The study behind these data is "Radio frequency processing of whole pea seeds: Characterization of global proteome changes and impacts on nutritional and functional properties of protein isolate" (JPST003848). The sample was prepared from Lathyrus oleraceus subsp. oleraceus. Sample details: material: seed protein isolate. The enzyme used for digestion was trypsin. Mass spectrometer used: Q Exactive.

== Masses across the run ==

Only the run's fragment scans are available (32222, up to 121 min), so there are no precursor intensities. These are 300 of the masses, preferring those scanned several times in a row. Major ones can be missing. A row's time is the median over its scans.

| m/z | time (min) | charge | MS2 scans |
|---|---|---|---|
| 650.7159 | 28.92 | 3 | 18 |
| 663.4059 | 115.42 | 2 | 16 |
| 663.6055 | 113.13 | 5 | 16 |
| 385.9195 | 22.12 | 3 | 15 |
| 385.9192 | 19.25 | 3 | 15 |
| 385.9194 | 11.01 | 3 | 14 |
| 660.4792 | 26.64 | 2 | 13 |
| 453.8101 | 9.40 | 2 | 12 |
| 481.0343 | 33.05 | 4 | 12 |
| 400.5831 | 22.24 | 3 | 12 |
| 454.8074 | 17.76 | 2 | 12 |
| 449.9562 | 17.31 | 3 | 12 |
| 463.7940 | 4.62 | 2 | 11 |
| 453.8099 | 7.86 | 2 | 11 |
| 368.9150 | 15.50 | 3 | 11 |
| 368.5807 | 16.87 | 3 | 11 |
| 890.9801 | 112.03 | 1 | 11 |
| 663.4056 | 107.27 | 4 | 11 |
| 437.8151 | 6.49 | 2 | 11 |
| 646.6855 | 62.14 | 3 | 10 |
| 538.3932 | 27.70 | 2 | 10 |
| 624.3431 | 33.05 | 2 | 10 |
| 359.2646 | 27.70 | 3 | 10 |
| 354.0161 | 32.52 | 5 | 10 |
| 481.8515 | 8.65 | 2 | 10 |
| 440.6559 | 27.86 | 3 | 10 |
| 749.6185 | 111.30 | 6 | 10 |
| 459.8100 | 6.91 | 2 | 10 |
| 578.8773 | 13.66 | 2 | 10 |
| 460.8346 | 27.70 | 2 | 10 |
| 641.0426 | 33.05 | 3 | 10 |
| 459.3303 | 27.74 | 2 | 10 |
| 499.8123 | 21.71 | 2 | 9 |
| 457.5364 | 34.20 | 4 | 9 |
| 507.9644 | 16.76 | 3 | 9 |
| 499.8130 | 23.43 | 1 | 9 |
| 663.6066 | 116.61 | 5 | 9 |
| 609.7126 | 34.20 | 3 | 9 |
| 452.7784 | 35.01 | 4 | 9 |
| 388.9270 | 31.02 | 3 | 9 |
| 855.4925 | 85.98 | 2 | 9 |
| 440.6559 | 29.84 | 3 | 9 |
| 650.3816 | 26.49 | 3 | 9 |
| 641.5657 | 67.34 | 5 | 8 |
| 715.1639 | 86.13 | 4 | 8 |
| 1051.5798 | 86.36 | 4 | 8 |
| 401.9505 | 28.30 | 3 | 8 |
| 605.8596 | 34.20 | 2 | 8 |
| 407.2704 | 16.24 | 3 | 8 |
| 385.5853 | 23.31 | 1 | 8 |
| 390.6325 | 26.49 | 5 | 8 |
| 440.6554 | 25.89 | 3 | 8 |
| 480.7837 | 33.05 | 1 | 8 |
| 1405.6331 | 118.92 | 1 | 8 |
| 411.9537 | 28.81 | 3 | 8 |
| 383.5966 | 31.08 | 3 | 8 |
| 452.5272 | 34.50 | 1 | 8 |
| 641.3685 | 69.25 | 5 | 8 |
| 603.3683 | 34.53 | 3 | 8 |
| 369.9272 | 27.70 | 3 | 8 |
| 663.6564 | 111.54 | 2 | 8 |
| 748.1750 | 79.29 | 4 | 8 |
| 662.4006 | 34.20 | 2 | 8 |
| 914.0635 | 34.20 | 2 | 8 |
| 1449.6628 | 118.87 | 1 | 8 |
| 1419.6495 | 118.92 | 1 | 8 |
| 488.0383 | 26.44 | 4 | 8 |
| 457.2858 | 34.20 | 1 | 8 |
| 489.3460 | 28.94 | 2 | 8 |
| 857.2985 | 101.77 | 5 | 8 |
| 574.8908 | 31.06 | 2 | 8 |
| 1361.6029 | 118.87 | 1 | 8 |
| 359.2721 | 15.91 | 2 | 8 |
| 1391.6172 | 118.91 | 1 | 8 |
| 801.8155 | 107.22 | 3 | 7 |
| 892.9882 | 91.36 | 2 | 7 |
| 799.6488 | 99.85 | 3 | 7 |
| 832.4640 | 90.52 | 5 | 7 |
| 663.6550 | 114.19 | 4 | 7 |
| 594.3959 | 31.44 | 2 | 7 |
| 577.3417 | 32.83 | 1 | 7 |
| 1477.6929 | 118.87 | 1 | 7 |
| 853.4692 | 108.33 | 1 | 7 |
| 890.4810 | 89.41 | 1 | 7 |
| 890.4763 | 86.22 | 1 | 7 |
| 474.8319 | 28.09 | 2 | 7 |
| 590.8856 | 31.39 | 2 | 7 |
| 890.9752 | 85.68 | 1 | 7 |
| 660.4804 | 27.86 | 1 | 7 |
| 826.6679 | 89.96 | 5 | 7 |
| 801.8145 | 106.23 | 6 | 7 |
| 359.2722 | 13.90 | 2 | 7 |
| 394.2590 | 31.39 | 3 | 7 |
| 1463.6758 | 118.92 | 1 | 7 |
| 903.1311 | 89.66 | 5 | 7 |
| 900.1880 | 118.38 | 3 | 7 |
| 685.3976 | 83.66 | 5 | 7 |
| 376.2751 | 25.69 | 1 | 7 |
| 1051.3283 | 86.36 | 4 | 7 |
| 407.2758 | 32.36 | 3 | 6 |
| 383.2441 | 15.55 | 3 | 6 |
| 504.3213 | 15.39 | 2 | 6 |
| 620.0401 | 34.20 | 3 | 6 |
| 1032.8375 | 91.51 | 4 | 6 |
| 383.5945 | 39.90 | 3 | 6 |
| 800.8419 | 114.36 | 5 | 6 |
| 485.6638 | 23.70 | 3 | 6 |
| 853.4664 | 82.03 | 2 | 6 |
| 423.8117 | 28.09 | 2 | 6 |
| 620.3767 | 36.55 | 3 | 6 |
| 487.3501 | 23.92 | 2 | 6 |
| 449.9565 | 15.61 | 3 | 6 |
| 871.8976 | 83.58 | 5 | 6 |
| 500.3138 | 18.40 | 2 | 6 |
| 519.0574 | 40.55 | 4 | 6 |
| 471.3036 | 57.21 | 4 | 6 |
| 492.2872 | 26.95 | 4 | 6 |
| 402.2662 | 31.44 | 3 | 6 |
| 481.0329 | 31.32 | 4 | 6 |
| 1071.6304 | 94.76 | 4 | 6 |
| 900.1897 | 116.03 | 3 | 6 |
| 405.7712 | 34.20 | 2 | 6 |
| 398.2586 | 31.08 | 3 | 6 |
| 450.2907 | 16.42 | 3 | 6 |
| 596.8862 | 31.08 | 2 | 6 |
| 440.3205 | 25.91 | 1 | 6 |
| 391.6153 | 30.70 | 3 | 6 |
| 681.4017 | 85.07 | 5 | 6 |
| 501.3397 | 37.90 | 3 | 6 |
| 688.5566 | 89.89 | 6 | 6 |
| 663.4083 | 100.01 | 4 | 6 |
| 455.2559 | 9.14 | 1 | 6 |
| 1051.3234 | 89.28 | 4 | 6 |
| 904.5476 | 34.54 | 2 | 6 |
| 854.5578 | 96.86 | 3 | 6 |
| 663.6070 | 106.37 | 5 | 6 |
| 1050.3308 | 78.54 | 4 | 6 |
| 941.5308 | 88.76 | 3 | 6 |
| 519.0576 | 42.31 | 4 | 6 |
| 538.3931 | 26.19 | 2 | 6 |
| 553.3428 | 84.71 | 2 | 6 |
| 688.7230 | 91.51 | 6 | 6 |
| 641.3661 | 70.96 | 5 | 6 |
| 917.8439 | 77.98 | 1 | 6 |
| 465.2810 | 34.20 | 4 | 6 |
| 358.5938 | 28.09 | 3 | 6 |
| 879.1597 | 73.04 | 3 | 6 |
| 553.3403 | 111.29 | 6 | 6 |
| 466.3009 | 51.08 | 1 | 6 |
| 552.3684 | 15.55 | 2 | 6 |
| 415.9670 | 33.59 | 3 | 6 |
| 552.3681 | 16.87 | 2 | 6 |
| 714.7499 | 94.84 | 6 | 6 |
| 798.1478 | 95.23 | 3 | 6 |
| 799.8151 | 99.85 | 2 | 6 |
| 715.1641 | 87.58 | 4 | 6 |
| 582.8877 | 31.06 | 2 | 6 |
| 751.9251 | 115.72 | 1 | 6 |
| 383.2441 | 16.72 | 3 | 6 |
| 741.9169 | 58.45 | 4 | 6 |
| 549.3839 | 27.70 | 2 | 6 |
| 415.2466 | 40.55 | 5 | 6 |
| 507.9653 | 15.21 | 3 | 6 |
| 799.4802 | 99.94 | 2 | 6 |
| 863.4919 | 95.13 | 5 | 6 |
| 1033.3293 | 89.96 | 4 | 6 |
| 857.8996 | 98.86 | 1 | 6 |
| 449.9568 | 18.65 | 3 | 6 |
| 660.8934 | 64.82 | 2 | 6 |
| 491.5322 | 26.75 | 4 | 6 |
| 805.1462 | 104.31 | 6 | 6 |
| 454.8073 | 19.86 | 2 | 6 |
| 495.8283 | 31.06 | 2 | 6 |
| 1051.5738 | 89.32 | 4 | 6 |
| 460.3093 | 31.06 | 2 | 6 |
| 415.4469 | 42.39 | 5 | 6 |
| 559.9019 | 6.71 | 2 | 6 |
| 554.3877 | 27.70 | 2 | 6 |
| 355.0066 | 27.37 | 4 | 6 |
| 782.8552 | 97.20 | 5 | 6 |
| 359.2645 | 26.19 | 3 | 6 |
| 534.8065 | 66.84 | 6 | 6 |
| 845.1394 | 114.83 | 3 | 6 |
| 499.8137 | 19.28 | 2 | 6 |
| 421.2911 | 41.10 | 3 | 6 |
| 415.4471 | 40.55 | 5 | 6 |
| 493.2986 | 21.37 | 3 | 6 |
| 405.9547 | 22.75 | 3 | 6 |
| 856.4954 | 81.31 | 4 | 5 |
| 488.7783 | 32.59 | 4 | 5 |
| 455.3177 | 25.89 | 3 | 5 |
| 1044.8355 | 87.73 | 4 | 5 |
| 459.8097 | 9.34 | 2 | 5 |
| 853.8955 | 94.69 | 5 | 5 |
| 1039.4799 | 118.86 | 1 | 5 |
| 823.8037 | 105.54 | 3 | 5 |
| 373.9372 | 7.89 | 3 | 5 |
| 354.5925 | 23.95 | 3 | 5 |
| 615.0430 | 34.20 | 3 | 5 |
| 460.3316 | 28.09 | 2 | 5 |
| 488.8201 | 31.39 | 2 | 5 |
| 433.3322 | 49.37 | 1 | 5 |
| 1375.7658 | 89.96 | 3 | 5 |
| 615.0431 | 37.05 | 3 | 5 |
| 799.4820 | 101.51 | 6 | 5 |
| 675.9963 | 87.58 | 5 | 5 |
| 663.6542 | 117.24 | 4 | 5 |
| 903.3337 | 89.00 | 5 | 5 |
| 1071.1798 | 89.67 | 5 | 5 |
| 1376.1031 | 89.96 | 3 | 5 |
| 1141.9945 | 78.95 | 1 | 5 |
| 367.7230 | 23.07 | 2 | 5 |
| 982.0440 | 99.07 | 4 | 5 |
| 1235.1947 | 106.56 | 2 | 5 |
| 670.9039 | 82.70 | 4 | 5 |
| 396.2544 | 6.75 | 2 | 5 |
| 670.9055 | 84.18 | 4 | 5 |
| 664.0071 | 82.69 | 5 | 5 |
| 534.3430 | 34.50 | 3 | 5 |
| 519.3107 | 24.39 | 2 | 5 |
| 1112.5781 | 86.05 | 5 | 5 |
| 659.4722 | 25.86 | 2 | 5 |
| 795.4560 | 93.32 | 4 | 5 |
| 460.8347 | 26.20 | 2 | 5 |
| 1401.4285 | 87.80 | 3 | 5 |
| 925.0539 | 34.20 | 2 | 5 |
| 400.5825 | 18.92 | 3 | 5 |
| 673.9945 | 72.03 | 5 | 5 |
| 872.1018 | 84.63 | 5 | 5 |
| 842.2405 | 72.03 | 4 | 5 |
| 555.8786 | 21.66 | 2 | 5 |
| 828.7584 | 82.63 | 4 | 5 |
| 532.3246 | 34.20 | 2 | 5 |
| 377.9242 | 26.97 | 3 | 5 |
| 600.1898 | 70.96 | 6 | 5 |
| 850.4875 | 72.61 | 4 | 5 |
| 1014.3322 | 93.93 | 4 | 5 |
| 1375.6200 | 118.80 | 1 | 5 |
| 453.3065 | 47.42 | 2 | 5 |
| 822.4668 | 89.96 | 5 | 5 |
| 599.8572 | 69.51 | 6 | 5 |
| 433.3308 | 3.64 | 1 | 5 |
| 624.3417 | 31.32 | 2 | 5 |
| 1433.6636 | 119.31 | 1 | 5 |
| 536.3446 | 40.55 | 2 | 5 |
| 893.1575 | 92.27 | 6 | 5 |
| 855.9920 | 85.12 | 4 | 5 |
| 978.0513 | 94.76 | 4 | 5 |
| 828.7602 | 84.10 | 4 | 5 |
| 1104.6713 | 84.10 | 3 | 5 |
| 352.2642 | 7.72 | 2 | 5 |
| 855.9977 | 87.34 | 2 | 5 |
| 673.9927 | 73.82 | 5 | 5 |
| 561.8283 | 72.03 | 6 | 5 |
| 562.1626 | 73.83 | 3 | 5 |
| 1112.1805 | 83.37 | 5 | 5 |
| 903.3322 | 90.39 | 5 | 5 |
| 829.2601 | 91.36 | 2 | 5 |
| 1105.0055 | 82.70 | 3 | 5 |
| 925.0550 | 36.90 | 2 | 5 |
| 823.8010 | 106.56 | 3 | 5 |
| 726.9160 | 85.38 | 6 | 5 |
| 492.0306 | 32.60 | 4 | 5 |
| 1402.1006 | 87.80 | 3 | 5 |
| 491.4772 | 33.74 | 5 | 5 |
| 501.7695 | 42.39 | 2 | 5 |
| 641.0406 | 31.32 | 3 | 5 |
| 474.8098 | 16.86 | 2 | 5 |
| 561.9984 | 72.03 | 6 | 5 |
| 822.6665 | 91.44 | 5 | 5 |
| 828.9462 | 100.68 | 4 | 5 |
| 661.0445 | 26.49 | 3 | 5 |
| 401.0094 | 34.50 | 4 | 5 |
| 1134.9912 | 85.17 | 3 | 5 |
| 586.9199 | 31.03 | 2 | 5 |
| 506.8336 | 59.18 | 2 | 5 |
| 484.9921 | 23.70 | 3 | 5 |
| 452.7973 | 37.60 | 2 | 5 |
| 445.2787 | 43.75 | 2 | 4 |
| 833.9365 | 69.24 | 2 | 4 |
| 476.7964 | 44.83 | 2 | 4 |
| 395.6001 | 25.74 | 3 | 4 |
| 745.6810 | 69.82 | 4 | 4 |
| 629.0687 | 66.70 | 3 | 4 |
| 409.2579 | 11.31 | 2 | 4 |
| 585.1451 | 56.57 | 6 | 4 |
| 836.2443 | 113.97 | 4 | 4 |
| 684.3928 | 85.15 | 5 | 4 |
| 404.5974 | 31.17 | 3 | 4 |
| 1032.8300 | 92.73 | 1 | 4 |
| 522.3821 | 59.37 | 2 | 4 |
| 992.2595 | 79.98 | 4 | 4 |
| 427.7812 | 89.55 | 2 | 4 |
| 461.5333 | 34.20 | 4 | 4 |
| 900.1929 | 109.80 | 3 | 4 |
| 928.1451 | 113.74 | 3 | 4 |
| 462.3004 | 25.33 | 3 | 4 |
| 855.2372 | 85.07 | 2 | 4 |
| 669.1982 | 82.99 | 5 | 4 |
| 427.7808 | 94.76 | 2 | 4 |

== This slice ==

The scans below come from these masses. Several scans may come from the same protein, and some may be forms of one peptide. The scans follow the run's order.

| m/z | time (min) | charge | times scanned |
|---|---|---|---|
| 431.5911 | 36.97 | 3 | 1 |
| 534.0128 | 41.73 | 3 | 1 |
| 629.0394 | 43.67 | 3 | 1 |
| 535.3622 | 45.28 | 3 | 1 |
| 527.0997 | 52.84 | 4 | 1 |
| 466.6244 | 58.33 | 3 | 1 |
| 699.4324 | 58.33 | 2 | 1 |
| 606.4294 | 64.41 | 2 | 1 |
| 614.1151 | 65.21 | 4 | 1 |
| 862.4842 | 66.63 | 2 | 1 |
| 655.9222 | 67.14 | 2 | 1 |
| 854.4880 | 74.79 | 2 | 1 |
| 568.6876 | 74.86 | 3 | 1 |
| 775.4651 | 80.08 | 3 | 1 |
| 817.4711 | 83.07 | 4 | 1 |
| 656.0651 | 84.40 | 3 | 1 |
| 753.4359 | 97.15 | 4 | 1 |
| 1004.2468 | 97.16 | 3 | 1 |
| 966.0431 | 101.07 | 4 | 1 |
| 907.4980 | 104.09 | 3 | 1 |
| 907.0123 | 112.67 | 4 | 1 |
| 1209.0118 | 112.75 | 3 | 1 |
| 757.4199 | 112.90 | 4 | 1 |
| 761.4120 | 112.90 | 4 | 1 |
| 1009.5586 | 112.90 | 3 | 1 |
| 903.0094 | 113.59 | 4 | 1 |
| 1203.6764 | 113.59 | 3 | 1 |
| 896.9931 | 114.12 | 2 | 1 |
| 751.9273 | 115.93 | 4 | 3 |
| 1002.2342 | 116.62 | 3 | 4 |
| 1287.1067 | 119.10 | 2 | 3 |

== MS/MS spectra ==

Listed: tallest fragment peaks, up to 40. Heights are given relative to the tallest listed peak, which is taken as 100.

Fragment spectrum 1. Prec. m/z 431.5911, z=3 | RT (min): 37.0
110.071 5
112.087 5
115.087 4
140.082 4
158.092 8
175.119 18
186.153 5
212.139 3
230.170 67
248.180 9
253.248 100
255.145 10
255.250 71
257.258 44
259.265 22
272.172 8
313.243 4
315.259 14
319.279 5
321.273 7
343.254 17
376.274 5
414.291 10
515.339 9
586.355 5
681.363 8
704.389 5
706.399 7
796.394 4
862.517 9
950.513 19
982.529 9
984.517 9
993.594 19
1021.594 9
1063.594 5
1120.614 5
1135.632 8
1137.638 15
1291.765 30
Possible peptides:
  [+229.1629]-IATC[+45.9877]K[+229.1629]PR 0.90
Ion assignments:
175.119: y1 +R
272.172: y2 +P
950.513: y6
343.254: b1 +[+229.1629]-I
414.291: b2 +A
515.339: b3 +T
1021.594: b5 +C[+45.9877]K[+229.1629]
158.092: y1-NH3
255.145: y2-NH3
315.259: a1
993.594: a5
112.087: R-NH3 immonium
230.170: intact tag

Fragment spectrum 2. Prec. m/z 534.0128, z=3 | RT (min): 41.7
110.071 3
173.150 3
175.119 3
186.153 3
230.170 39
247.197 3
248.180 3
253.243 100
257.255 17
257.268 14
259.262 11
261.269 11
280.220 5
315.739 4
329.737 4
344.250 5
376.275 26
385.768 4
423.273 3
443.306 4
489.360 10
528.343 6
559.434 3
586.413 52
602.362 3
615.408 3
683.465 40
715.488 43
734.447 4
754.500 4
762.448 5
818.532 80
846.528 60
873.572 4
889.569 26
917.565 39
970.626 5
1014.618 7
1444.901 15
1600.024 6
Possible peptides:
  (tmt)-K(tmt)AGMAPPLK(tmt) 0.99
Ion assignments:
376.275: y1 +K(tmt)
489.360: y2 +L
586.413: y3 +P
683.465: y4 +P
754.500: y5 +A
329.737: b2 2+ +(tmt)-K(tmt)A
715.488: b3 +G
846.528: b4 +M
917.565: b5 +A
1014.618: b6 +P
559.434: a1
818.532: a4
889.569: a5
1600.024: parent
230.170: intact tag

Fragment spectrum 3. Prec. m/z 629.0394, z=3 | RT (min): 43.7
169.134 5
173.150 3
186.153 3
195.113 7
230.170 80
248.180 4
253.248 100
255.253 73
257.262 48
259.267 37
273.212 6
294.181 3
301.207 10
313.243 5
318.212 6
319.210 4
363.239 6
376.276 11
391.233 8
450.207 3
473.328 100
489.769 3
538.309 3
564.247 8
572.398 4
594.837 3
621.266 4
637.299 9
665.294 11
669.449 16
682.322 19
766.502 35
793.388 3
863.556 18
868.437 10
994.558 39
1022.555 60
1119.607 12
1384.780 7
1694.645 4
Possible peptides:
  [+229.1629]-AC[+45.9877]NTK[+229.1629]PPPVPK[+229.1629] 0.90
Ion assignments:
376.276: y1 +K[+229.1629]
473.328: y2 +P
572.398: y3 +V
669.449: y4 +P
766.502: y5 +P
863.556: y6 +P
301.207: b1 +[+229.1629]-A
450.207: b2 +C[+45.9877]
564.247: b3 +N
665.294: b4 +T
1022.555: b5 +K[+229.1629]
1119.607: b6 +P
273.212: a1
637.299: a4
994.558: a5
294.181: PPV internal
391.233: PPPV internal
230.170: intact tag

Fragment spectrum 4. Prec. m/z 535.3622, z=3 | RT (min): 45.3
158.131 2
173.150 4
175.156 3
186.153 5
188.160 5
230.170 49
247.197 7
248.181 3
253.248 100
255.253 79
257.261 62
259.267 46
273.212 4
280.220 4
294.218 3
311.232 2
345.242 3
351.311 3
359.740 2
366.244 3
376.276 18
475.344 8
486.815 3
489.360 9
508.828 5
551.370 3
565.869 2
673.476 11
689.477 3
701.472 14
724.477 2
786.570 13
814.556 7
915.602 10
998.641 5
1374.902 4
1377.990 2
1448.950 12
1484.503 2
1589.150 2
Possible peptides:
  (tmt)-K(tmt)NITTLVK(tmt) 0.99
Ion assignments:
376.276: y1 +K(tmt)
475.344: y2 +V
689.477: y4 +TL
345.242: y4 2+
294.218: b1 2+ +(tmt)-K(tmt)
701.472: b2 +N
814.556: b3 +I
915.602: b4 +T
508.828: b5 2+ +T
998.641: b5-H2O
673.476: a2
230.170: intact tag

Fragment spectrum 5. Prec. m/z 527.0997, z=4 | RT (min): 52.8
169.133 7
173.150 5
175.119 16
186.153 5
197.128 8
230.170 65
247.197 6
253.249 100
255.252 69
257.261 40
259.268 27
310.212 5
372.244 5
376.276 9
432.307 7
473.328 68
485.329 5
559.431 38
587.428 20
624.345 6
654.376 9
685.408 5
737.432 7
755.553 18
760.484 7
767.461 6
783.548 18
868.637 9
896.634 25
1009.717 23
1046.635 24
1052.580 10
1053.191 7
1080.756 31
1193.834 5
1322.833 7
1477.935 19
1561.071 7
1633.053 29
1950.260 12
Possible peptides:
  (tmt)-K(tmt)PVILALARPDPK(tmt) 0.99
Ion assignments:
376.276: y1 +K(tmt)
473.328: y2 +P
685.408: y4 +PD
1322.833: y10
587.428: b1 +(tmt)-K(tmt)
783.548: b3 +PV
896.634: b4 +I
1009.717: b5 +L
1080.756: b6 +A
1193.834: b7 +L
1633.053: b11
559.431: a1
755.553: a3
868.637: a4
1053.191: parent 2+
310.212: PVI internal
230.170: intact tag

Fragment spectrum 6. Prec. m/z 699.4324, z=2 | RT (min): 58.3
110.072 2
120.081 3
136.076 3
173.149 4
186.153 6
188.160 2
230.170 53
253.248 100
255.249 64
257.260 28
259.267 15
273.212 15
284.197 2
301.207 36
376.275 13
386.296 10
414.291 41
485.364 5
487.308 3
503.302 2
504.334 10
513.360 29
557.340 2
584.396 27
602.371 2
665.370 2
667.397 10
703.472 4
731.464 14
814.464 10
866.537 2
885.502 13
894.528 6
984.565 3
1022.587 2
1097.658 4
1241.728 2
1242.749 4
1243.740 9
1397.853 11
Possible peptides:
  (tmt)-ALVAFYQK(tmt) 0.99
Ion assignments:
376.275: y1 +K(tmt)
504.334: y2 +Q
667.397: y3 +Y
814.464: y4 +F
885.502: y5 +A
984.565: y6 +V
1097.658: y7 +L
301.207: b1 +(tmt)-A
414.291: b2 +L
513.360: b3 +V
584.396: b4 +A
731.464: b5 +F
894.528: b6 +Y
1022.587: b7 +Q
487.308: y2-NH3
273.212: a1
386.296: a2
485.364: a3
703.472: a5
866.537: a6
1397.853: parent
284.197: LVA internal
120.081: F immonium
136.076: Y immonium
230.170: intact tag

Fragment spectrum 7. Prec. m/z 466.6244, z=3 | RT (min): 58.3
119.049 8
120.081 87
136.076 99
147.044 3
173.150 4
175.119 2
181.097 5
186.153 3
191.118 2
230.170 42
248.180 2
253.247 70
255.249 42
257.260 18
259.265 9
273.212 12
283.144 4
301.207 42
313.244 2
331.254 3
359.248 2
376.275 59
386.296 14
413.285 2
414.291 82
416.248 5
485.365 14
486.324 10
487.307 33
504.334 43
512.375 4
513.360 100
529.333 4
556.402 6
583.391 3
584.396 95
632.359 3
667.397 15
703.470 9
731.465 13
The same neutral mass as scan 6, in a different charge state and at about the same time. The peaks in common include that scan's b1, b2, b3, b4, b5, y1, y2 and y3.
Possible peptides:
  (tmt)-ALVAFYQK(tmt) 0.99
Ion assignments:
376.275: y1 +K(tmt)
504.334: y2 +Q
667.397: y3 +Y
301.207: b1 +(tmt)-A
414.291: b2 +L
513.360: b3 +V
584.396: b4 +A
731.465: b5 +F
359.248: y1-NH3
486.324: y2-H2O
487.307: y2-NH3
273.212: a1
386.296: a2
485.365: a3
556.402: a4
703.470: a5
120.081: F immonium
136.076: Y immonium
230.170: intact tag

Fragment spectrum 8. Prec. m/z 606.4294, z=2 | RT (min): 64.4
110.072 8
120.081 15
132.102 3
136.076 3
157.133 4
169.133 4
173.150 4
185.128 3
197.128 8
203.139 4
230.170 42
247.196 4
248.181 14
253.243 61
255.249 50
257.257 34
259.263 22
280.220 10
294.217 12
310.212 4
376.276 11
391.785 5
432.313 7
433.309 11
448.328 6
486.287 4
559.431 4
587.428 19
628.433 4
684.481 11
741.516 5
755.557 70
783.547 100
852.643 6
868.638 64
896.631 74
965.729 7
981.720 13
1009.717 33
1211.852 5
Compared with scan 5, this peptide measures about 893.53 Da lighter. Shared peaks include scan 5's b1, b3, b4 and b5.
Possible peptides:
  (tmt)-K(tmt)PVILAL 0.99
Ion assignments:
132.102: y1 +L
203.139: y2 +A
587.428: b1 +(tmt)-K(tmt)
684.481: b2 +P
783.547: b3 +V
896.631: b4 +I
1009.717: b5 +L
185.128: y2-H2O
559.431: a1
755.557: a3
868.638: a4
981.720: a5
1211.852: parent
169.133: PV-CO internal
197.128: PV internal
310.212: PVI internal
230.170: intact tag

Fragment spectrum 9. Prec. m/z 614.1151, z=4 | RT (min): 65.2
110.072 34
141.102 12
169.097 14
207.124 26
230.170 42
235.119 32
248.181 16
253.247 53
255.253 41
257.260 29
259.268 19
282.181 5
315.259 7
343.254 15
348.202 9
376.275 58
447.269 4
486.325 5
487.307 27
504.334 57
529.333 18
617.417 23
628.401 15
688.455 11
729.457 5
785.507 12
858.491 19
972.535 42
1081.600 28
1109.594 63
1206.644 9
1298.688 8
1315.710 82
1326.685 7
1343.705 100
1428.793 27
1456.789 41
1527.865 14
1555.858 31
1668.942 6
Possible peptides:
  (tmt)-LWVTENHPHLVLPALQK(tmt) 0.99
Ion assignments:
376.275: y1 +K(tmt)
504.334: y2 +Q
617.417: y3 +L
688.455: y4 +A
785.507: y5 +P
343.254: b1 +(tmt)-L
529.333: b2 +W
628.401: b3 +V
858.491: b5 +TE
972.535: b6 +N
1109.594: b7 +H
1206.644: b8 +P
1343.705: b9 +H
1456.789: b10 +L
1555.858: b11 +V
1668.942: b12 +L
486.325: y2-H2O
487.307: y2-NH3
1326.685: b9-NH3
315.259: a1
1081.600: a7
1315.710: a9
1428.793: a10
1527.865: a11
141.102: PA-CO internal
169.097: PA internal
207.124: HP-CO internal
235.119: HP internal
282.181: LPA internal
348.202: PHL internal
447.269: PHLV internal
110.072: H immonium
230.170: intact tag

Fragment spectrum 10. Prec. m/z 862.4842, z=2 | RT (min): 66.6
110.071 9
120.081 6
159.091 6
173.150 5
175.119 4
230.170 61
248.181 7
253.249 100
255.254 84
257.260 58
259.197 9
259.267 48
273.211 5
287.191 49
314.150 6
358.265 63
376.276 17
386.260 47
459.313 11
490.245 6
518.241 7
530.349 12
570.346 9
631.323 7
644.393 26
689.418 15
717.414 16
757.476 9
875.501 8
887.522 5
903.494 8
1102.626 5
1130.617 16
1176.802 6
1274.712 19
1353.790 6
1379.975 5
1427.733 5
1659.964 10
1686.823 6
Possible peptides:
  (tmt)-GVPSFWLNAM(ox)K(tmt) 0.99
Ion assignments:
376.276: y1 +K(tmt)
287.191: b1 +(tmt)-G
386.260: b2 +V
570.346: b4 +PS
717.414: b5 +F
903.494: b6 +W
1130.617: b8 +LN
459.313: y2-CH4SO
530.349: y3-CH4SO
644.393: y4-CH4SO
757.476: y5-CH4SO
1274.712: y9-CH4SO
259.197: a1
358.265: a2
689.418: a5
875.501: a6
1102.626: a8
518.241: PSFW internal
631.323: PSFWL internal
120.081: F immonium
159.091: W immonium
230.170: intact tag

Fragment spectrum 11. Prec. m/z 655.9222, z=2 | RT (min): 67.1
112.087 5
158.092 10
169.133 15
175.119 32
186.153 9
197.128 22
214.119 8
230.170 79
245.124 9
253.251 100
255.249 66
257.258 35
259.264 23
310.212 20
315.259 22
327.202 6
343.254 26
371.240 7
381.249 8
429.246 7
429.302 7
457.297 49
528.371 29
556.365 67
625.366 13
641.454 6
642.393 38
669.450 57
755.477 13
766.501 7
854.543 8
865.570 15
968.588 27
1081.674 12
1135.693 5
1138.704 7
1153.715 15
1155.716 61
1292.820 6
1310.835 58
Possible peptides:
  (tmt)-LNVIPVLASR 0.99
Ion assignments:
175.119: y1 +R
642.393: y6
755.477: y7 +I
854.543: y8 +V
968.588: y9 +N
343.254: b1 +(tmt)-L
457.297: b2 +N
556.365: b3 +V
669.450: b4 +I
766.501: b5 +P
865.570: b6 +V
158.092: y1-NH3
245.124: y2-NH3
429.246: y4-NH3
625.366: y6-NH3
315.259: a1
429.302: a2
528.371: a3
641.454: a4
1310.835: parent
169.133: PV-CO internal
197.128: PV internal
214.119: NV internal
310.212: VIP internal
327.202: NVI internal
381.249: PVLA internal
112.087: R-NH3 immonium
230.170: intact tag

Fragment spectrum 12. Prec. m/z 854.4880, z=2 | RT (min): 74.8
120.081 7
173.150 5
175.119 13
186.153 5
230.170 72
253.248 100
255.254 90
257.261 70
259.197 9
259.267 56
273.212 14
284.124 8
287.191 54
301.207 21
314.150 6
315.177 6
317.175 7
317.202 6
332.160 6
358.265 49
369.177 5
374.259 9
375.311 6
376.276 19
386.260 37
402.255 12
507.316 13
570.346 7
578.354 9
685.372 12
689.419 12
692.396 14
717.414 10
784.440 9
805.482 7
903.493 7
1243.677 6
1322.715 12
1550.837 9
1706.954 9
Compared with scan 10, this peptide measures about 15.99 Da lighter. The peaks in common include scan 10's b1, b2, b4, b5, b6 and y1.
Possible peptides:
  (tmt)-GVPSFWLNAMK(tmt) 0.99
Ion assignments:
376.276: y1 +K(tmt)
507.316: y2 +M
578.354: y3 +A
692.396: y4 +N
805.482: y5 +L
1322.715: y9
287.191: b1 +(tmt)-G
386.260: b2 +V
570.346: b4 +PS
717.414: b5 +F
903.493: b6 +W
259.197: a1
358.265: a2
689.419: a5
314.150: PSF-H2O internal
332.160: PSF internal
120.081: F immonium
230.170: intact tag

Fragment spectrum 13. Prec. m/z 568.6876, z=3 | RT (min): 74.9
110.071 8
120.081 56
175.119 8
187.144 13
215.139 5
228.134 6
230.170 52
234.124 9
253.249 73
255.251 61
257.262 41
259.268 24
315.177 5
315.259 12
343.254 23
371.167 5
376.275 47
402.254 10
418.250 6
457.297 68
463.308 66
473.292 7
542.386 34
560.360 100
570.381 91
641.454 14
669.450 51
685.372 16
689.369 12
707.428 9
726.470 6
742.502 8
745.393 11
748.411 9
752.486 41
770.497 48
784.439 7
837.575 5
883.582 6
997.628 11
Possible peptides:
  (tmt)-INLVTLNFPSK(tmt) 0.99
Ion assignments:
376.275: y1 +K(tmt)
463.308: y2 +S
560.360: y3 +P
707.428: y4 +F
343.254: b1 +(tmt)-I
457.297: b2 +N
570.381: b3 +L
669.450: b4 +V
770.497: b5 +T
883.582: b6 +L
997.628: b7 +N
752.486: b5-H2O
315.259: a1
542.386: a3
641.454: a4
742.502: a5
187.144: TL-CO internal
215.139: TL internal
228.134: NL internal
120.081: F immonium
230.170: intact tag

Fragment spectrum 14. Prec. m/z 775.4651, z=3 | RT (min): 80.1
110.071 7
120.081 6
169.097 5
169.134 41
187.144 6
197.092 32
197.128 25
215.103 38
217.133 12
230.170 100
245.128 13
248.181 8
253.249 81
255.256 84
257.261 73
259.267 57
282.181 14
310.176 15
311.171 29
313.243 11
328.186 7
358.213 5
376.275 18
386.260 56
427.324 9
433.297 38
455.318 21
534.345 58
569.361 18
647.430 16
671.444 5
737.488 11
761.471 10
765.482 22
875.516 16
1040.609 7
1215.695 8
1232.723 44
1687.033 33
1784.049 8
Possible peptides:
  (ac)-ATIPVNPK(tmt)PFLNNLTGK(tmt) 0.99
Ion assignments:
376.275: y1 +K(tmt)
433.297: y2 +G
534.345: y3 +T
647.430: y4 +L
761.471: y5 +N
875.516: y6 +N
1232.723: y9 +PFL
1687.033: y11 +PK(tmt)
215.103: b2 +(ac)-AT
328.186: b3 +I
1215.695: y9-NH3
1784.049: y12-NH3
197.092: b2-H2O
310.176: b3-H2O
311.171: PVN internal
358.213: PFL internal
569.361: NPK(tmt) internal
765.482: PVNPK(tmt) internal
120.081: F immonium
230.170: intact tag

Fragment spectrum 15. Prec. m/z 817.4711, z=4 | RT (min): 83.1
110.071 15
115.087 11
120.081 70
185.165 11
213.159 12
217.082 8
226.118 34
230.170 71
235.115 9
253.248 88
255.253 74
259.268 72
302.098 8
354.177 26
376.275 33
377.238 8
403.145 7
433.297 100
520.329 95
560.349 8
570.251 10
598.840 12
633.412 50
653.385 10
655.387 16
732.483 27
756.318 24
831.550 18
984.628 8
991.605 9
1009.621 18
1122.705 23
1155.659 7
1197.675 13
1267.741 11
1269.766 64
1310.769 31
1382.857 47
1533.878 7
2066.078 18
Possible peptides: unassigned

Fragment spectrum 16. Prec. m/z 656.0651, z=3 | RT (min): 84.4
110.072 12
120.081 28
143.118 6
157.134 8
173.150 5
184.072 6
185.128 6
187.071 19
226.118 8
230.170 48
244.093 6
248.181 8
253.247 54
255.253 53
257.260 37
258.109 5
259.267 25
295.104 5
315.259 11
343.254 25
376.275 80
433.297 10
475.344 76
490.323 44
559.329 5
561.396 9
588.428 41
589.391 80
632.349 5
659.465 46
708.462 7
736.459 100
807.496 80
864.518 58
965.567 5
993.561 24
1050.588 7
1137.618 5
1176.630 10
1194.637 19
Possible peptides:
  (tmt)-IFVFAGEGSGLALVK(tmt) 0.99
Ion assignments:
376.275: y1 +K(tmt)
475.344: y2 +V
588.428: y3 +L
659.465: y4 +A
343.254: b1 +(tmt)-I
490.323: b2 +F
589.391: b3 +V
736.459: b4 +F
807.496: b5 +A
864.518: b6 +G
993.561: b7 +E
1050.588: b8 +G
1137.618: b9 +S
1194.637: b10 +G
1176.630: b10-H2O
315.259: a1
561.396: a3
708.462: a4
965.567: a7
157.134: LA-CO internal
185.128: LA internal
187.071: GE internal
244.093: GEG internal
258.109: AGE internal
120.081: F immonium
230.170: intact tag

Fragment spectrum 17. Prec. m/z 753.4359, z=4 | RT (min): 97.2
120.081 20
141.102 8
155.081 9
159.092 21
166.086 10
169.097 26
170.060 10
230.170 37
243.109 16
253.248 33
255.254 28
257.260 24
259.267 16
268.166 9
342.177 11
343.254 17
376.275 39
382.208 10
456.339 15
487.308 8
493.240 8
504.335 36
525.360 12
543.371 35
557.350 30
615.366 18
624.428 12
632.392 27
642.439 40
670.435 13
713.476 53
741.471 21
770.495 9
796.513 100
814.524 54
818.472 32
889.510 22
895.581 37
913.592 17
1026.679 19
Possible peptides:
  (tmt)-LLSVATVLPAVNQVEMNLAWQQK(tmt) 0.99
Ion assignments:
376.275: y1 +K(tmt)
504.335: y2 +Q
632.392: y3 +Q
818.472: y4 +W
889.510: y5 +A
343.254: b1 +(tmt)-L
456.339: b2 +L
543.371: b3 +S
642.439: b4 +V
713.476: b5 +A
814.524: b6 +T
913.592: b7 +V
1026.679: b8 +L
487.308: y2-NH3
615.366: y3-NH3
525.360: b3-H2O
624.428: b4-H2O
796.513: b6-H2O
895.581: b7-H2O
141.102: PA-CO internal
169.097: PA internal
243.109: NQ internal
268.166: PAV internal
342.177: VNQ internal
382.208: PAVN internal
159.092: W immonium
230.170: intact tag

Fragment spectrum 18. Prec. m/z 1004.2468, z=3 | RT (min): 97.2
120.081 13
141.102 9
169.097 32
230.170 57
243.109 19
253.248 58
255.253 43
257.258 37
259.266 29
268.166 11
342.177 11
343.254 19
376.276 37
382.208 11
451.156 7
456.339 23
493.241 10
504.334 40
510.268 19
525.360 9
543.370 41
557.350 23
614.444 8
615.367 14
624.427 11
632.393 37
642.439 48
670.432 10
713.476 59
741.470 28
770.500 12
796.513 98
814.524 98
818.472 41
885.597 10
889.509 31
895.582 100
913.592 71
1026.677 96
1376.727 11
The same neutral mass as scan 17, at another charge and at about the same time. Recurring here: scan 17's b6, b7, b8, y1, y2, y3, y4 and y5.
Possible peptides:
  (tmt)-LLSVATVLPAVNQVEMNLAWQQK(tmt) 0.99
Ion assignments:
376.276: y1 +K(tmt)
504.334: y2 +Q
632.393: y3 +Q
818.472: y4 +W
889.509: y5 +A
1376.727: y9
343.254: b1 +(tmt)-L
456.339: b2 +L
543.370: b3 +S
642.439: b4 +V
713.476: b5 +A
814.524: b6 +T
913.592: b7 +V
1026.677: b8 +L
615.367: y3-NH3
525.360: b3-H2O
624.427: b4-H2O
796.513: b6-H2O
895.582: b7-H2O
614.444: a4
885.597: a7
141.102: PA-CO internal
169.097: PA internal
243.109: NQ internal
268.166: PAV internal
342.177: VNQ internal
382.208: PAVN internal
510.268: PAVNQ internal
230.170: intact tag

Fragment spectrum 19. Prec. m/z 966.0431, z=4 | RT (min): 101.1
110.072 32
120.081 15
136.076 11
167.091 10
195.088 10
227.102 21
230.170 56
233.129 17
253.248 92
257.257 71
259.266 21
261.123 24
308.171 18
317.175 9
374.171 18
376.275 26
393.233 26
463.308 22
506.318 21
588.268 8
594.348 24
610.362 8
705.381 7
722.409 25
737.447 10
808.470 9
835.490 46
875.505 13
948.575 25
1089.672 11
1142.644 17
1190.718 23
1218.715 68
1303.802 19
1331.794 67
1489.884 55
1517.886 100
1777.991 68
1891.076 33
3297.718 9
Possible peptides:
  (tmt)-YIPK(tmt)EELWPYIPEFVDGAIGHIIQMSK(tmt) 0.99
Ion assignments:
376.275: y1 +K(tmt)
463.308: y2 +S
594.348: y3 +M
722.409: y4 +Q
835.490: y5 +I
948.575: y6 +I
1142.644: y8 +GH
393.233: b1 +(tmt)-Y
506.318: b2 +I
1089.672: b5 +PK(tmt)E
1218.715: b6 +E
1331.794: b7 +L
1517.886: b8 +W
1777.991: b10 +PY
1891.076: b11 +I
705.381: y4-NH3
1190.718: a6
1303.802: a7
1489.884: a8
195.088: GH internal
227.102: PE internal
233.129: PY-CO internal
261.123: PY internal
308.171: IGH internal
374.171: PEF internal
588.268: PEFVD internal
110.072: H immonium
120.081: F immonium
136.076: Y immonium
230.170: intact tag

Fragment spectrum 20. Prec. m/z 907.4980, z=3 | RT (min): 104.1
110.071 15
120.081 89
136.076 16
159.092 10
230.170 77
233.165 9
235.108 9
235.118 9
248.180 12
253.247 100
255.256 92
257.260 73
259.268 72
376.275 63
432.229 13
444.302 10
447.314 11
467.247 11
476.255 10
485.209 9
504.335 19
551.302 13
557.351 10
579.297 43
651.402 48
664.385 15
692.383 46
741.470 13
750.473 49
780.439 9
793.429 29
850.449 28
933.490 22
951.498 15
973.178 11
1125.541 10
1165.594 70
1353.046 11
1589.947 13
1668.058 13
Possible peptides:
  (tmt)-DSFITGTVDFIFGNAGVVFQK(tmt) 0.99
Ion assignments:
376.275: y1 +K(tmt)
504.335: y2 +Q
651.402: y3 +F
750.473: y4 +V
432.229: b2 +(tmt)-DS
579.297: b3 +F
692.383: b4 +I
793.429: b5 +T
850.449: b6 +G
951.498: b7 +T
1165.594: b9 +VD
933.490: b7-H2O
551.302: a3
664.385: a4
235.108: SF internal
120.081: F immonium
230.170: intact tag

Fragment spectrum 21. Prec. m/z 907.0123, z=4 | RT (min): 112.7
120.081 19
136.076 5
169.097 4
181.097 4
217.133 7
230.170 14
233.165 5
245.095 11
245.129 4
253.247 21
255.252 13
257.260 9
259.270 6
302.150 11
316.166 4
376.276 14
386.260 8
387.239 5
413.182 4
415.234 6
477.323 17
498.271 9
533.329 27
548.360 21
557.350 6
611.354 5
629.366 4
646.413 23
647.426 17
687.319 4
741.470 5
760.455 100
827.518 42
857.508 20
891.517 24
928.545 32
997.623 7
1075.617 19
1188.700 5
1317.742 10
Possible peptides:
  (tmt)-GVFINPAFIEPFGLTLIEAAAYGLPM(ox)VATK(tmt) 0.90
Ion assignments:
376.276: y1 +K(tmt)
477.323: y2 +T
548.360: y3 +A
647.426: y4 +V
891.517: y6 +PM(ox)
386.260: b2 +(tmt)-GV
533.329: b3 +F
646.413: b4 +I
760.455: b5 +N
857.508: b6 +P
928.545: b7 +A
1075.617: b8 +F
1188.700: b9 +I
1317.742: b10 +E
827.518: y6-CH4SO
997.623: y8-CH4SO
169.097: PA internal
217.133: PF-CO internal
245.095: PM(ox) internal
245.129: PF internal
302.150: PFG internal
316.166: PAF internal
415.234: PFGL internal
629.366: PFGLTL internal
120.081: F immonium
136.076: Y immonium
230.170: intact tag

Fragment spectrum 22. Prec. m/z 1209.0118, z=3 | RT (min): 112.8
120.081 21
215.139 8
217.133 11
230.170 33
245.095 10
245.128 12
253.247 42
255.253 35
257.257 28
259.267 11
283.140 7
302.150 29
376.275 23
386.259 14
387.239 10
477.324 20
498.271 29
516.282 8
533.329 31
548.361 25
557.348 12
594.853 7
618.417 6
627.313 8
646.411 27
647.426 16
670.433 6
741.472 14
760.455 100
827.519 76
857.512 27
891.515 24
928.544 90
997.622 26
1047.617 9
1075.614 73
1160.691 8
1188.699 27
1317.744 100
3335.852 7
Same neutral mass as scan 21, at another charge and at about the same time. Recurring here: scan 21's b8, b9, b10, y1, y2, y3, y4 and y6.
Possible peptides:
  (tmt)-GVFINPAFIEPFGLTLIEAAAYGLPM(ox)VATK(tmt) 0.90
Ion assignments:
376.275: y1 +K(tmt)
477.324: y2 +T
548.361: y3 +A
647.426: y4 +V
891.515: y6 +PM(ox)
386.259: b2 +(tmt)-GV
533.329: b3 +F
646.411: b4 +I
760.455: b5 +N
857.512: b6 +P
928.544: b7 +A
1075.614: b8 +F
1188.699: b9 +I
1317.744: b10 +E
827.519: y6-CH4SO
997.622: y8-CH4SO
1160.691: y9-CH4SO
618.417: a4
1047.617: a8
215.139: LT internal
217.133: PF-CO internal
245.095: PM(ox) internal
245.128: PF internal
283.140: NPA internal
302.150: PFG internal
516.282: PFGLT internal
120.081: F immonium
230.170: intact tag

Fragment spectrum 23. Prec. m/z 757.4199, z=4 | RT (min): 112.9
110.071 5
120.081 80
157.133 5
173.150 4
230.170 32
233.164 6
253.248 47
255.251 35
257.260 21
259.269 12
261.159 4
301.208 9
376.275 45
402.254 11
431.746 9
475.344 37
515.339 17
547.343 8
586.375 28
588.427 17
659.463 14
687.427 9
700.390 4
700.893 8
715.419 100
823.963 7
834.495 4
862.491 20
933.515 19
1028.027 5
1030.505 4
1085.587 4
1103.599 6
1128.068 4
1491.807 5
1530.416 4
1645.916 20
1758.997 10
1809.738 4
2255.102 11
Compared with scan 16, this peptide measures about 1060.48 Da heavier. Shared peaks include that scan's y1, y2, y3 and y4. Moved by the same mass: that scan's b10 to 2255.102 (b20 here).
Possible peptides:
  (tmt)-ATLAEFASTFIFVFAGEGSGLALVK(tmt), carrying a sodium ion in place of a proton (+21.982 Da) at an undetermined site 0.90
Ion assignments:
376.275: y1 +K(tmt)
475.344: y2 +V
588.427: y3 +L
659.463: y4 +A
700.390: y12 2+
1645.916: y14 +FV
1758.997: y15 +I
301.208: b1 +(tmt)-A
402.254: b2 +T
515.339: b3 +L
586.375: b4 +A
715.419: b5 +E
862.491: b6 +F
933.515: b7 +A
2255.102: b20
1103.599: b9-H2O
687.427: a5
834.495: a6
233.164: FI-CO internal
261.159: FI internal
120.081: F immonium
230.170: intact tag

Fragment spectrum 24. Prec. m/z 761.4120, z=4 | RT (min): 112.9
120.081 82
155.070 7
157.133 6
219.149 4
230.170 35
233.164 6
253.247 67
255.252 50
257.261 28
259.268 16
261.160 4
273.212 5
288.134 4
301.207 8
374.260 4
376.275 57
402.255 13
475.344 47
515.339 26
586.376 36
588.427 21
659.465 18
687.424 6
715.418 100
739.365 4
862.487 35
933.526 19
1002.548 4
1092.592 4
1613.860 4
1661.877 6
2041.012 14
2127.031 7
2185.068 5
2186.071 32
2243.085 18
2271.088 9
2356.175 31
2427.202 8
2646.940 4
Compared with scan 23, the neutral mass is about 15.97 Da heavier. The peaks in common include scan 23's b4, b5, b6, b7, y1, y2, y3 and y4. Moved by the same mass: scan 23's b20 to 2271.088, y14 to 1661.877.
Possible peptides:
  (tmt)-ATLAEFASTFIFVFAGEGSGLALVK(tmt) + a calcium ion in place of two protons (+37.947 Da) (site open) 0.90
Ion assignments:
376.275: y1 +K(tmt)
475.344: y2 +V
588.427: y3 +L
659.465: y4 +A
1661.877: y14
301.207: b1 +(tmt)-A
402.255: b2 +T
515.339: b3 +L
586.376: b4 +A
715.418: b5 +E
862.487: b6 +F
933.526: b7 +A
2127.031: b18
2271.088: b20 +SG
1002.548: b8-H2O
273.212: a1
374.260: a2
687.424: a5
2243.085: a20
233.164: FI-CO internal
261.160: FI internal
120.081: F immonium
230.170: intact tag

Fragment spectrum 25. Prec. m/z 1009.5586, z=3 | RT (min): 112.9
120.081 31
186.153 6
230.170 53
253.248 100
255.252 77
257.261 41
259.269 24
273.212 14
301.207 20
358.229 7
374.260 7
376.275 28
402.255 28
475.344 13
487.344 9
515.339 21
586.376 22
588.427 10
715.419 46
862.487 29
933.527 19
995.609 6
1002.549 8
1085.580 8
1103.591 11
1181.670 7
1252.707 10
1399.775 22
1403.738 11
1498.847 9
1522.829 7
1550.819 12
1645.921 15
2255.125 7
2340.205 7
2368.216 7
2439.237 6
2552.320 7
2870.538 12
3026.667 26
Same neutral mass as scan 23, at another charge and at about the same time. Recurring here: scan 23's b5, b6, b7, b20, y1, y2, y3 and y14.
Possible peptides:
  (tmt)-ATLAEFASTFIFVFAGEGSGLALVK(tmt), carrying a sodium ion in place of a proton (+21.982 Da) at an undetermined site 0.90
Ion assignments:
376.275: y1 +K(tmt)
475.344: y2 +V
588.427: y3 +L
1181.670: y10
1252.707: y11 +A
1399.775: y12 +F
1498.847: y13 +V
1645.921: y14 +F
301.207: b1 +(tmt)-A
402.255: b2 +T
515.339: b3 +L
586.376: b4 +A
715.419: b5 +E
862.487: b6 +F
933.527: b7 +A
2255.125: b20
2368.216: b21 +L
2439.237: b22 +A
2552.320: b23 +L
1002.549: b8-H2O
1103.591: b9-H2O
273.212: a1
374.260: a2
487.344: a3
2340.205: a21
3026.667: parent
120.081: F immonium
230.170: intact tag

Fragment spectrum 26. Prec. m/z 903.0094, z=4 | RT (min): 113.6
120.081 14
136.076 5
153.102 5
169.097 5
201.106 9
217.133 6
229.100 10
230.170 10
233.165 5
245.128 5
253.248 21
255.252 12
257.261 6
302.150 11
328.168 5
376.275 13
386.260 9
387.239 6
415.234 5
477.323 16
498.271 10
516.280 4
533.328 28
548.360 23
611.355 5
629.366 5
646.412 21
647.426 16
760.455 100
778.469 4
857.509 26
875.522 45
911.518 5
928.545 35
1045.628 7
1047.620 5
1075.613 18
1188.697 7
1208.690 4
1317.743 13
Compared with scan 22, the neutral mass is about 16.01 Da lighter. The peaks in common include that scan's b7, b8, b9, b10, y1, y2, y3 and y4. Shifted by that mass: that scan's y6 to 875.522.
Possible peptides:
  (tmt)-GVFINPAFIEPFGLTLIEAAAYGLPMVATK(tmt) 0.99
Ion assignments:
376.275: y1 +K(tmt)
477.323: y2 +T
548.360: y3 +A
647.426: y4 +V
778.469: y5 +M
875.522: y6 +P
1045.628: y8 +GL
1208.690: y9 +Y
386.260: b2 +(tmt)-GV
533.328: b3 +F
646.412: b4 +I
760.455: b5 +N
857.509: b6 +P
928.545: b7 +A
1075.613: b8 +F
1188.697: b9 +I
1317.743: b10 +E
911.518: b7-NH3
1047.620: a8
169.097: PA internal
201.106: PM-CO internal
217.133: PF-CO internal
229.100: PM internal
245.128: PF internal
302.150: PFG internal
328.168: PMV internal
415.234: PFGL internal
516.280: PFGLT internal
629.366: PFGLTL internal
120.081: F immonium
136.076: Y immonium
230.170: intact tag

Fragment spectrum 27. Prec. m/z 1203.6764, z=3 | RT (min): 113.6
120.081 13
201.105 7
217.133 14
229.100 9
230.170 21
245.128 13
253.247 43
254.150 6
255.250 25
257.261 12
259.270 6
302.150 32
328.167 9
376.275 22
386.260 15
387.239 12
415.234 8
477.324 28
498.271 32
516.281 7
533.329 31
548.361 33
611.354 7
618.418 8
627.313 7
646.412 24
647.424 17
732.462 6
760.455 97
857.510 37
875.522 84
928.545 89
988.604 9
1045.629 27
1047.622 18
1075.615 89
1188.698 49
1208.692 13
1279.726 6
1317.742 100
The same neutral mass as scan 26, at another charge and at about the same time. Shared peaks include scan 26's b10, y1, y2, y3, y4, y6, y8 and y9.
Possible peptides:
  (tmt)-GVFINPAFIEPFGLTLIEAAAYGLPMVATK(tmt) 0.99
Ion assignments:
376.275: y1 +K(tmt)
477.324: y2 +T
548.361: y3 +A
647.424: y4 +V
875.522: y6 +PM
988.604: y7 +L
1045.629: y8 +G
1208.692: y9 +Y
1279.726: y10 +A
386.260: b2 +(tmt)-GV
533.329: b3 +F
646.412: b4 +I
760.455: b5 +N
857.510: b6 +P
928.545: b7 +A
1075.615: b8 +F
1188.698: b9 +I
1317.742: b10 +E
618.418: a4
732.462: a5
1047.622: a8
201.105: PM-CO internal
217.133: PF-CO internal
229.100: PM internal
245.128: PF internal
302.150: PFG internal
328.167: PMV internal
415.234: PFGL internal
516.281: PFGLT internal
120.081: F immonium
230.170: intact tag

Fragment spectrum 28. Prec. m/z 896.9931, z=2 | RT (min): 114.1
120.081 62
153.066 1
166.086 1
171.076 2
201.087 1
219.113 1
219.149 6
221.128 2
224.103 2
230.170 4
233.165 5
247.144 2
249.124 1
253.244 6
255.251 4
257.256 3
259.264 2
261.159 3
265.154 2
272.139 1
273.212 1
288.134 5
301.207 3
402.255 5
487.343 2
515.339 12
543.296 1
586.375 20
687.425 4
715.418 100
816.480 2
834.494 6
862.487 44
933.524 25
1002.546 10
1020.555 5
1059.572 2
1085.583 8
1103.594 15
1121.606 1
Against scan 23, the neutral mass is about 1233.68 Da lighter. The peaks in common include that scan's b1, b2, b3, b4, b5, b6 and b7.
Possible peptides:
  (tmt)-ATLAEFASTFIFVF 0.99
Ion assignments:
166.086: y1 +F
265.154: y2 +V
301.207: b1 +(tmt)-A
402.255: b2 +T
515.339: b3 +L
586.375: b4 +A
715.418: b5 +E
862.487: b6 +F
933.524: b7 +A
1020.555: b8 +S
1121.606: b9 +T
247.144: y2-H2O
1002.546: b8-H2O
1103.594: b9-H2O
273.212: a1
487.343: a3
687.425: a5
834.494: a6
201.087: AE internal
219.113: FA internal
221.128: TF-CO internal
233.165: FI-CO internal
249.124: TF internal
261.159: FI internal
120.081: F immonium
230.170: intact tag

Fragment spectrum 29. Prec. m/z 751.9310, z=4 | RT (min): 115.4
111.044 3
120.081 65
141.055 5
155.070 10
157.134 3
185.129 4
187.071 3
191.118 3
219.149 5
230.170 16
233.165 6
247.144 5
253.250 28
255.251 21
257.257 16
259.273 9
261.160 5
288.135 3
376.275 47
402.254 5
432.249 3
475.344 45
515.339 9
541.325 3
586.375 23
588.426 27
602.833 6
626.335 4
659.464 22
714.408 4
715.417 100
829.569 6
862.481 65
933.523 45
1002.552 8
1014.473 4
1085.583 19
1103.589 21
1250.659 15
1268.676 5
Against scan 23, the neutral mass is about 21.96 Da lighter. Recurring here: that scan's b4, b5, b6, b7, y1, y2, y3 and y4.
Possible peptides:
  (tmt)-ATLAEFASTFIFVFAGEGSGLALVK(tmt) 0.99
Ion assignments:
376.275: y1 +K(tmt)
475.344: y2 +V
588.426: y3 +L
659.464: y4 +A
829.569: y6 +GL
402.254: b2 +(tmt)-AT
515.339: b3 +L
586.375: b4 +A
715.417: b5 +E
862.481: b6 +F
933.523: b7 +A
1268.676: b10 +STF
1002.552: b8-H2O
1103.589: b9-H2O
1250.659: b10-H2O
157.134: LA-CO internal
185.129: LA internal
187.071: GE internal
219.149: FV-CO internal
233.165: FI-CO internal
247.144: FV internal
261.160: FI internal
120.081: F immonium
230.170: intact tag

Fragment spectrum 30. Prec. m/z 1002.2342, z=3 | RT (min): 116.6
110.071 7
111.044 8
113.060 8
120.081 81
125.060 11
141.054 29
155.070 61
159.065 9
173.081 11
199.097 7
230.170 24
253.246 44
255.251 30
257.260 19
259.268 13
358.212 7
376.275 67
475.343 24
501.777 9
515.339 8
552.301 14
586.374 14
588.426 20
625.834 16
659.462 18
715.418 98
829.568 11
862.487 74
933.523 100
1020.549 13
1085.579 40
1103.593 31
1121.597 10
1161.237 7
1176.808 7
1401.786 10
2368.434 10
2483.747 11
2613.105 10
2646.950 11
The same neutral mass as scan 29, in a different charge state. Shared peaks include scan 29's b5, b6, b7, y1, y2, y3, y4 and y6.
Possible peptides:
  (tmt)-ATLAEFASTFIFVFAGEGSGLALVK(tmt) 0.99
Ion assignments:
376.275: y1 +K(tmt)
475.343: y2 +V
588.426: y3 +L
659.462: y4 +A
829.568: y6 +GL
515.339: b3 +(tmt)-ATL
586.374: b4 +A
715.418: b5 +E
862.487: b6 +F
933.523: b7 +A
1020.549: b8 +S
1121.597: b9 +T
1103.593: b9-H2O
120.081: F immonium
230.170: intact tag

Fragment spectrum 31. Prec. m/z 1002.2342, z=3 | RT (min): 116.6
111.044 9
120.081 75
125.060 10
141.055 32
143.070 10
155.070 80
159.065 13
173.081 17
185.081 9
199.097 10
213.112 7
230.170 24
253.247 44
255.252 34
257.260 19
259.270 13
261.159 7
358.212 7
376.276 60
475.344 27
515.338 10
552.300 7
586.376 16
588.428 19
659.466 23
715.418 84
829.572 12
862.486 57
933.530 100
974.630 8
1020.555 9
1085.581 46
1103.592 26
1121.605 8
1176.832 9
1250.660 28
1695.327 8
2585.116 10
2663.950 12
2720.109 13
Same precursor as scan 30 and at about the same time. Shared peaks include scan 30's b7, b8, b9, y1, y2, y3, y4 and y6.
Possible peptides:
  (tmt)-ATLAEFASTFIFVFAGEGSGLALVK(tmt) 0.99
Ion assignments:
376.276: y1 +K(tmt)
475.344: y2 +V
588.428: y3 +L
659.466: y4 +A
829.572: y6 +GL
515.338: b3 +(tmt)-ATL
586.376: b4 +A
715.418: b5 +E
862.486: b6 +F
933.530: b7 +A
1020.555: b8 +S
1121.605: b9 +T
1103.592: b9-H2O
1250.660: b10-H2O
261.159: FI internal
120.081: F immonium
230.170: intact tag

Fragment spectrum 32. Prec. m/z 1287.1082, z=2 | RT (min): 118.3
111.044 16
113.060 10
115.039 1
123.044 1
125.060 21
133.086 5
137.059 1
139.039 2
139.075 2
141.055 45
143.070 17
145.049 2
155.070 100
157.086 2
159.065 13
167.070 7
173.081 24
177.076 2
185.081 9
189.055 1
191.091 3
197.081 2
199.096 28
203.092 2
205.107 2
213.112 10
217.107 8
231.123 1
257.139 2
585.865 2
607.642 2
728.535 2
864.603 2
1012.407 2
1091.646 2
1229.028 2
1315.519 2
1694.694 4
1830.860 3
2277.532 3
Possible peptides: no reliable match

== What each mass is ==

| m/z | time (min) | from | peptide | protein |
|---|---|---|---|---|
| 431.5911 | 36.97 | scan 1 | [+229.1629]-IATC[+45.9877]K[+229.1629]PR | Sucrose-phosphate synthase (A0A9D4X7K4) |
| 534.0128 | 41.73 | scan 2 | (tmt)-K(tmt)AGMAPPLK(tmt) | Sucrose-phosphate synthase (A0A9D4X7K4) |
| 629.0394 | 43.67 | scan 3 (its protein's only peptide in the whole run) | [+229.1629]-AC[+45.9877]NTK[+229.1629]PPPVPK[+229.1629] | Saposin B-type domain-containing protein (A0A9D4YM86) (rests on one peptide) |
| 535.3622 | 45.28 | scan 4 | (tmt)-K(tmt)NITTLVK(tmt) | Sucrose-phosphate synthase (A0A9D4X7K4) |
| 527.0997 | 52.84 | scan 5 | (tmt)-K(tmt)PVILALARPDPK(tmt) | Sucrose-phosphate synthase (A0A9D4X7K4) |
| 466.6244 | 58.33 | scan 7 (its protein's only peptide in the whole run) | (tmt)-ALVAFYQK(tmt) | 40S ribosomal protein S16 (A0A9D4YMT2) (rests on one peptide) |
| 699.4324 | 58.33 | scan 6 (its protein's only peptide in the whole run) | (tmt)-ALVAFYQK(tmt) | 40S ribosomal protein S16 (A0A9D4YMT2) (rests on one peptide) |
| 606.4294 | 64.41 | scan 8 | (tmt)-K(tmt)PVILAL | Sucrose-phosphate synthase (A0A9D4X7K4) |
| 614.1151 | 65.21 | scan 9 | (tmt)-LWVTENHPHLVLPALQK(tmt) | NADP-dependent oxidoreductase domain-containing protein (A0A9D4Y8Q0) |
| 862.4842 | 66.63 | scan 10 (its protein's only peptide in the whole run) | (tmt)-GVPSFWLNAM(ox)K(tmt) | Nucleosome assembly protein 1 (A0A9D5GYE0) (rests on one peptide) |
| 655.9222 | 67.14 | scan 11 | (tmt)-LNVIPVLASR | Sucrose-phosphate synthase (A0A9D4X7K4) |
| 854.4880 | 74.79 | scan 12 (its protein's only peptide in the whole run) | (tmt)-GVPSFWLNAMK(tmt) | Nucleosome assembly protein 1 (A0A9D5GYE0) (rests on one peptide) |
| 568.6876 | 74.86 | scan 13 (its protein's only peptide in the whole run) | (tmt)-INLVTLNFPSK(tmt) | Glycosyltransferase (A0A9D4XNS6) (rests on one peptide) |
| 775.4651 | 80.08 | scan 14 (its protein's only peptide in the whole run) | (ac)-ATIPVNPK(tmt)PFLNNLTGK(tmt) | Sm protein F (A0A9D4X730) (rests on one peptide) |
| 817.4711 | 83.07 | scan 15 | not assigned | - |
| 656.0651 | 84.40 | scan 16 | (tmt)-IFVFAGEGSGLALVK(tmt) | Probable aquaporin TIP-type (A0A9D5GXV7) |
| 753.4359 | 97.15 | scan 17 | (tmt)-LLSVATVLPAVNQVEMNLAWQQK(tmt) | NADP-dependent oxidoreductase domain-containing protein (A0A9D4Y8Q0) |
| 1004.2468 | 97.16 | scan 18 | (tmt)-LLSVATVLPAVNQVEMNLAWQQK(tmt) | NADP-dependent oxidoreductase domain-containing protein (A0A9D4Y8Q0) |
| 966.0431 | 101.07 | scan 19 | (tmt)-YIPK(tmt)EELWPYIPEFVDGAIGHIIQMSK(tmt) | Sucrose-phosphate synthase (A0A9D4X7K4) |
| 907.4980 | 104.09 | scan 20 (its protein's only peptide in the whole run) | (tmt)-DSFITGTVDFIFGNAGVVFQK(tmt) | Pectinesterase (A0A9D4Y4D2) (rests on one peptide) |
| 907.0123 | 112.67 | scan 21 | (tmt)-GVFINPAFIEPFGLTLIEAAAYGLPM(ox)VATK(tmt) | Sucrose-phosphate synthase (A0A9D4X7K4) |
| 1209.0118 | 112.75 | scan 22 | (tmt)-GVFINPAFIEPFGLTLIEAAAYGLPM(ox)VATK(tmt) | Sucrose-phosphate synthase (A0A9D4X7K4) |
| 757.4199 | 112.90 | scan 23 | (tmt)-ATLAEFASTFIFVFAGEGSGLALVK(tmt) and a sodium ion in place of a proton (+21.982 Da), position not fixed by the fragments | Probable aquaporin TIP-type (A0A9D5GXV7) |
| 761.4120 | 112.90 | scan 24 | (tmt)-ATLAEFASTFIFVFAGEGSGLALVK(tmt) with a calcium ion in place of two protons (+37.947 Da) (unlocalised) | Probable aquaporin TIP-type (A0A9D5GXV7) |
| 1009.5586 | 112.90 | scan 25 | (tmt)-ATLAEFASTFIFVFAGEGSGLALVK(tmt) with a sodium ion in place of a proton (+21.982 Da); the site is not settled | Probable aquaporin TIP-type (A0A9D5GXV7) |
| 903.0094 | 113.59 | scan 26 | (tmt)-GVFINPAFIEPFGLTLIEAAAYGLPMVATK(tmt) | Sucrose-phosphate synthase (A0A9D4X7K4) |
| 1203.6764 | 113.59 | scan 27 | (tmt)-GVFINPAFIEPFGLTLIEAAAYGLPMVATK(tmt) | Sucrose-phosphate synthase (A0A9D4X7K4) |
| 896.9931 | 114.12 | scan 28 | (tmt)-ATLAEFASTFIFVF | Probable aquaporin TIP-type (A0A9D5GXV7) |
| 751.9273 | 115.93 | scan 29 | (tmt)-ATLAEFASTFIFVFAGEGSGLALVK(tmt) | Probable aquaporin TIP-type (A0A9D5GXV7) |
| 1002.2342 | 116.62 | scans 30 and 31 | (tmt)-ATLAEFASTFIFVFAGEGSGLALVK(tmt) | Probable aquaporin TIP-type (A0A9D5GXV7) |
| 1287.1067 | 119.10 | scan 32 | not assigned | - |

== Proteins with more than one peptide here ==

- Scans 1, 2, 4, 5, 8, 11, 19, 21, 22, 26 and 27: 8 peptides of Sucrose-phosphate synthase (KIW84_041248, A0A9D4X7K4). These scans cover residues 274-300, 482-502, 576-605, 671-677, 927-935 and 959-968 of its 1065 residues.
- Scans 9, 17 and 18: 2 peptides of NADP-dependent oxidoreductase domain-containing protein (KIW84_020077, A0A9D4Y8Q0). These scans cover residues 88-104 and 176-198 of its 314 residues.
- Scans 16, 23, 24, 25, 28, 29, 30 and 31: 3 peptides of Probable aquaporin TIP-type (KIW84_013311, A0A9D5GXV7). These scans cover residues 22-46 of its 255 residues.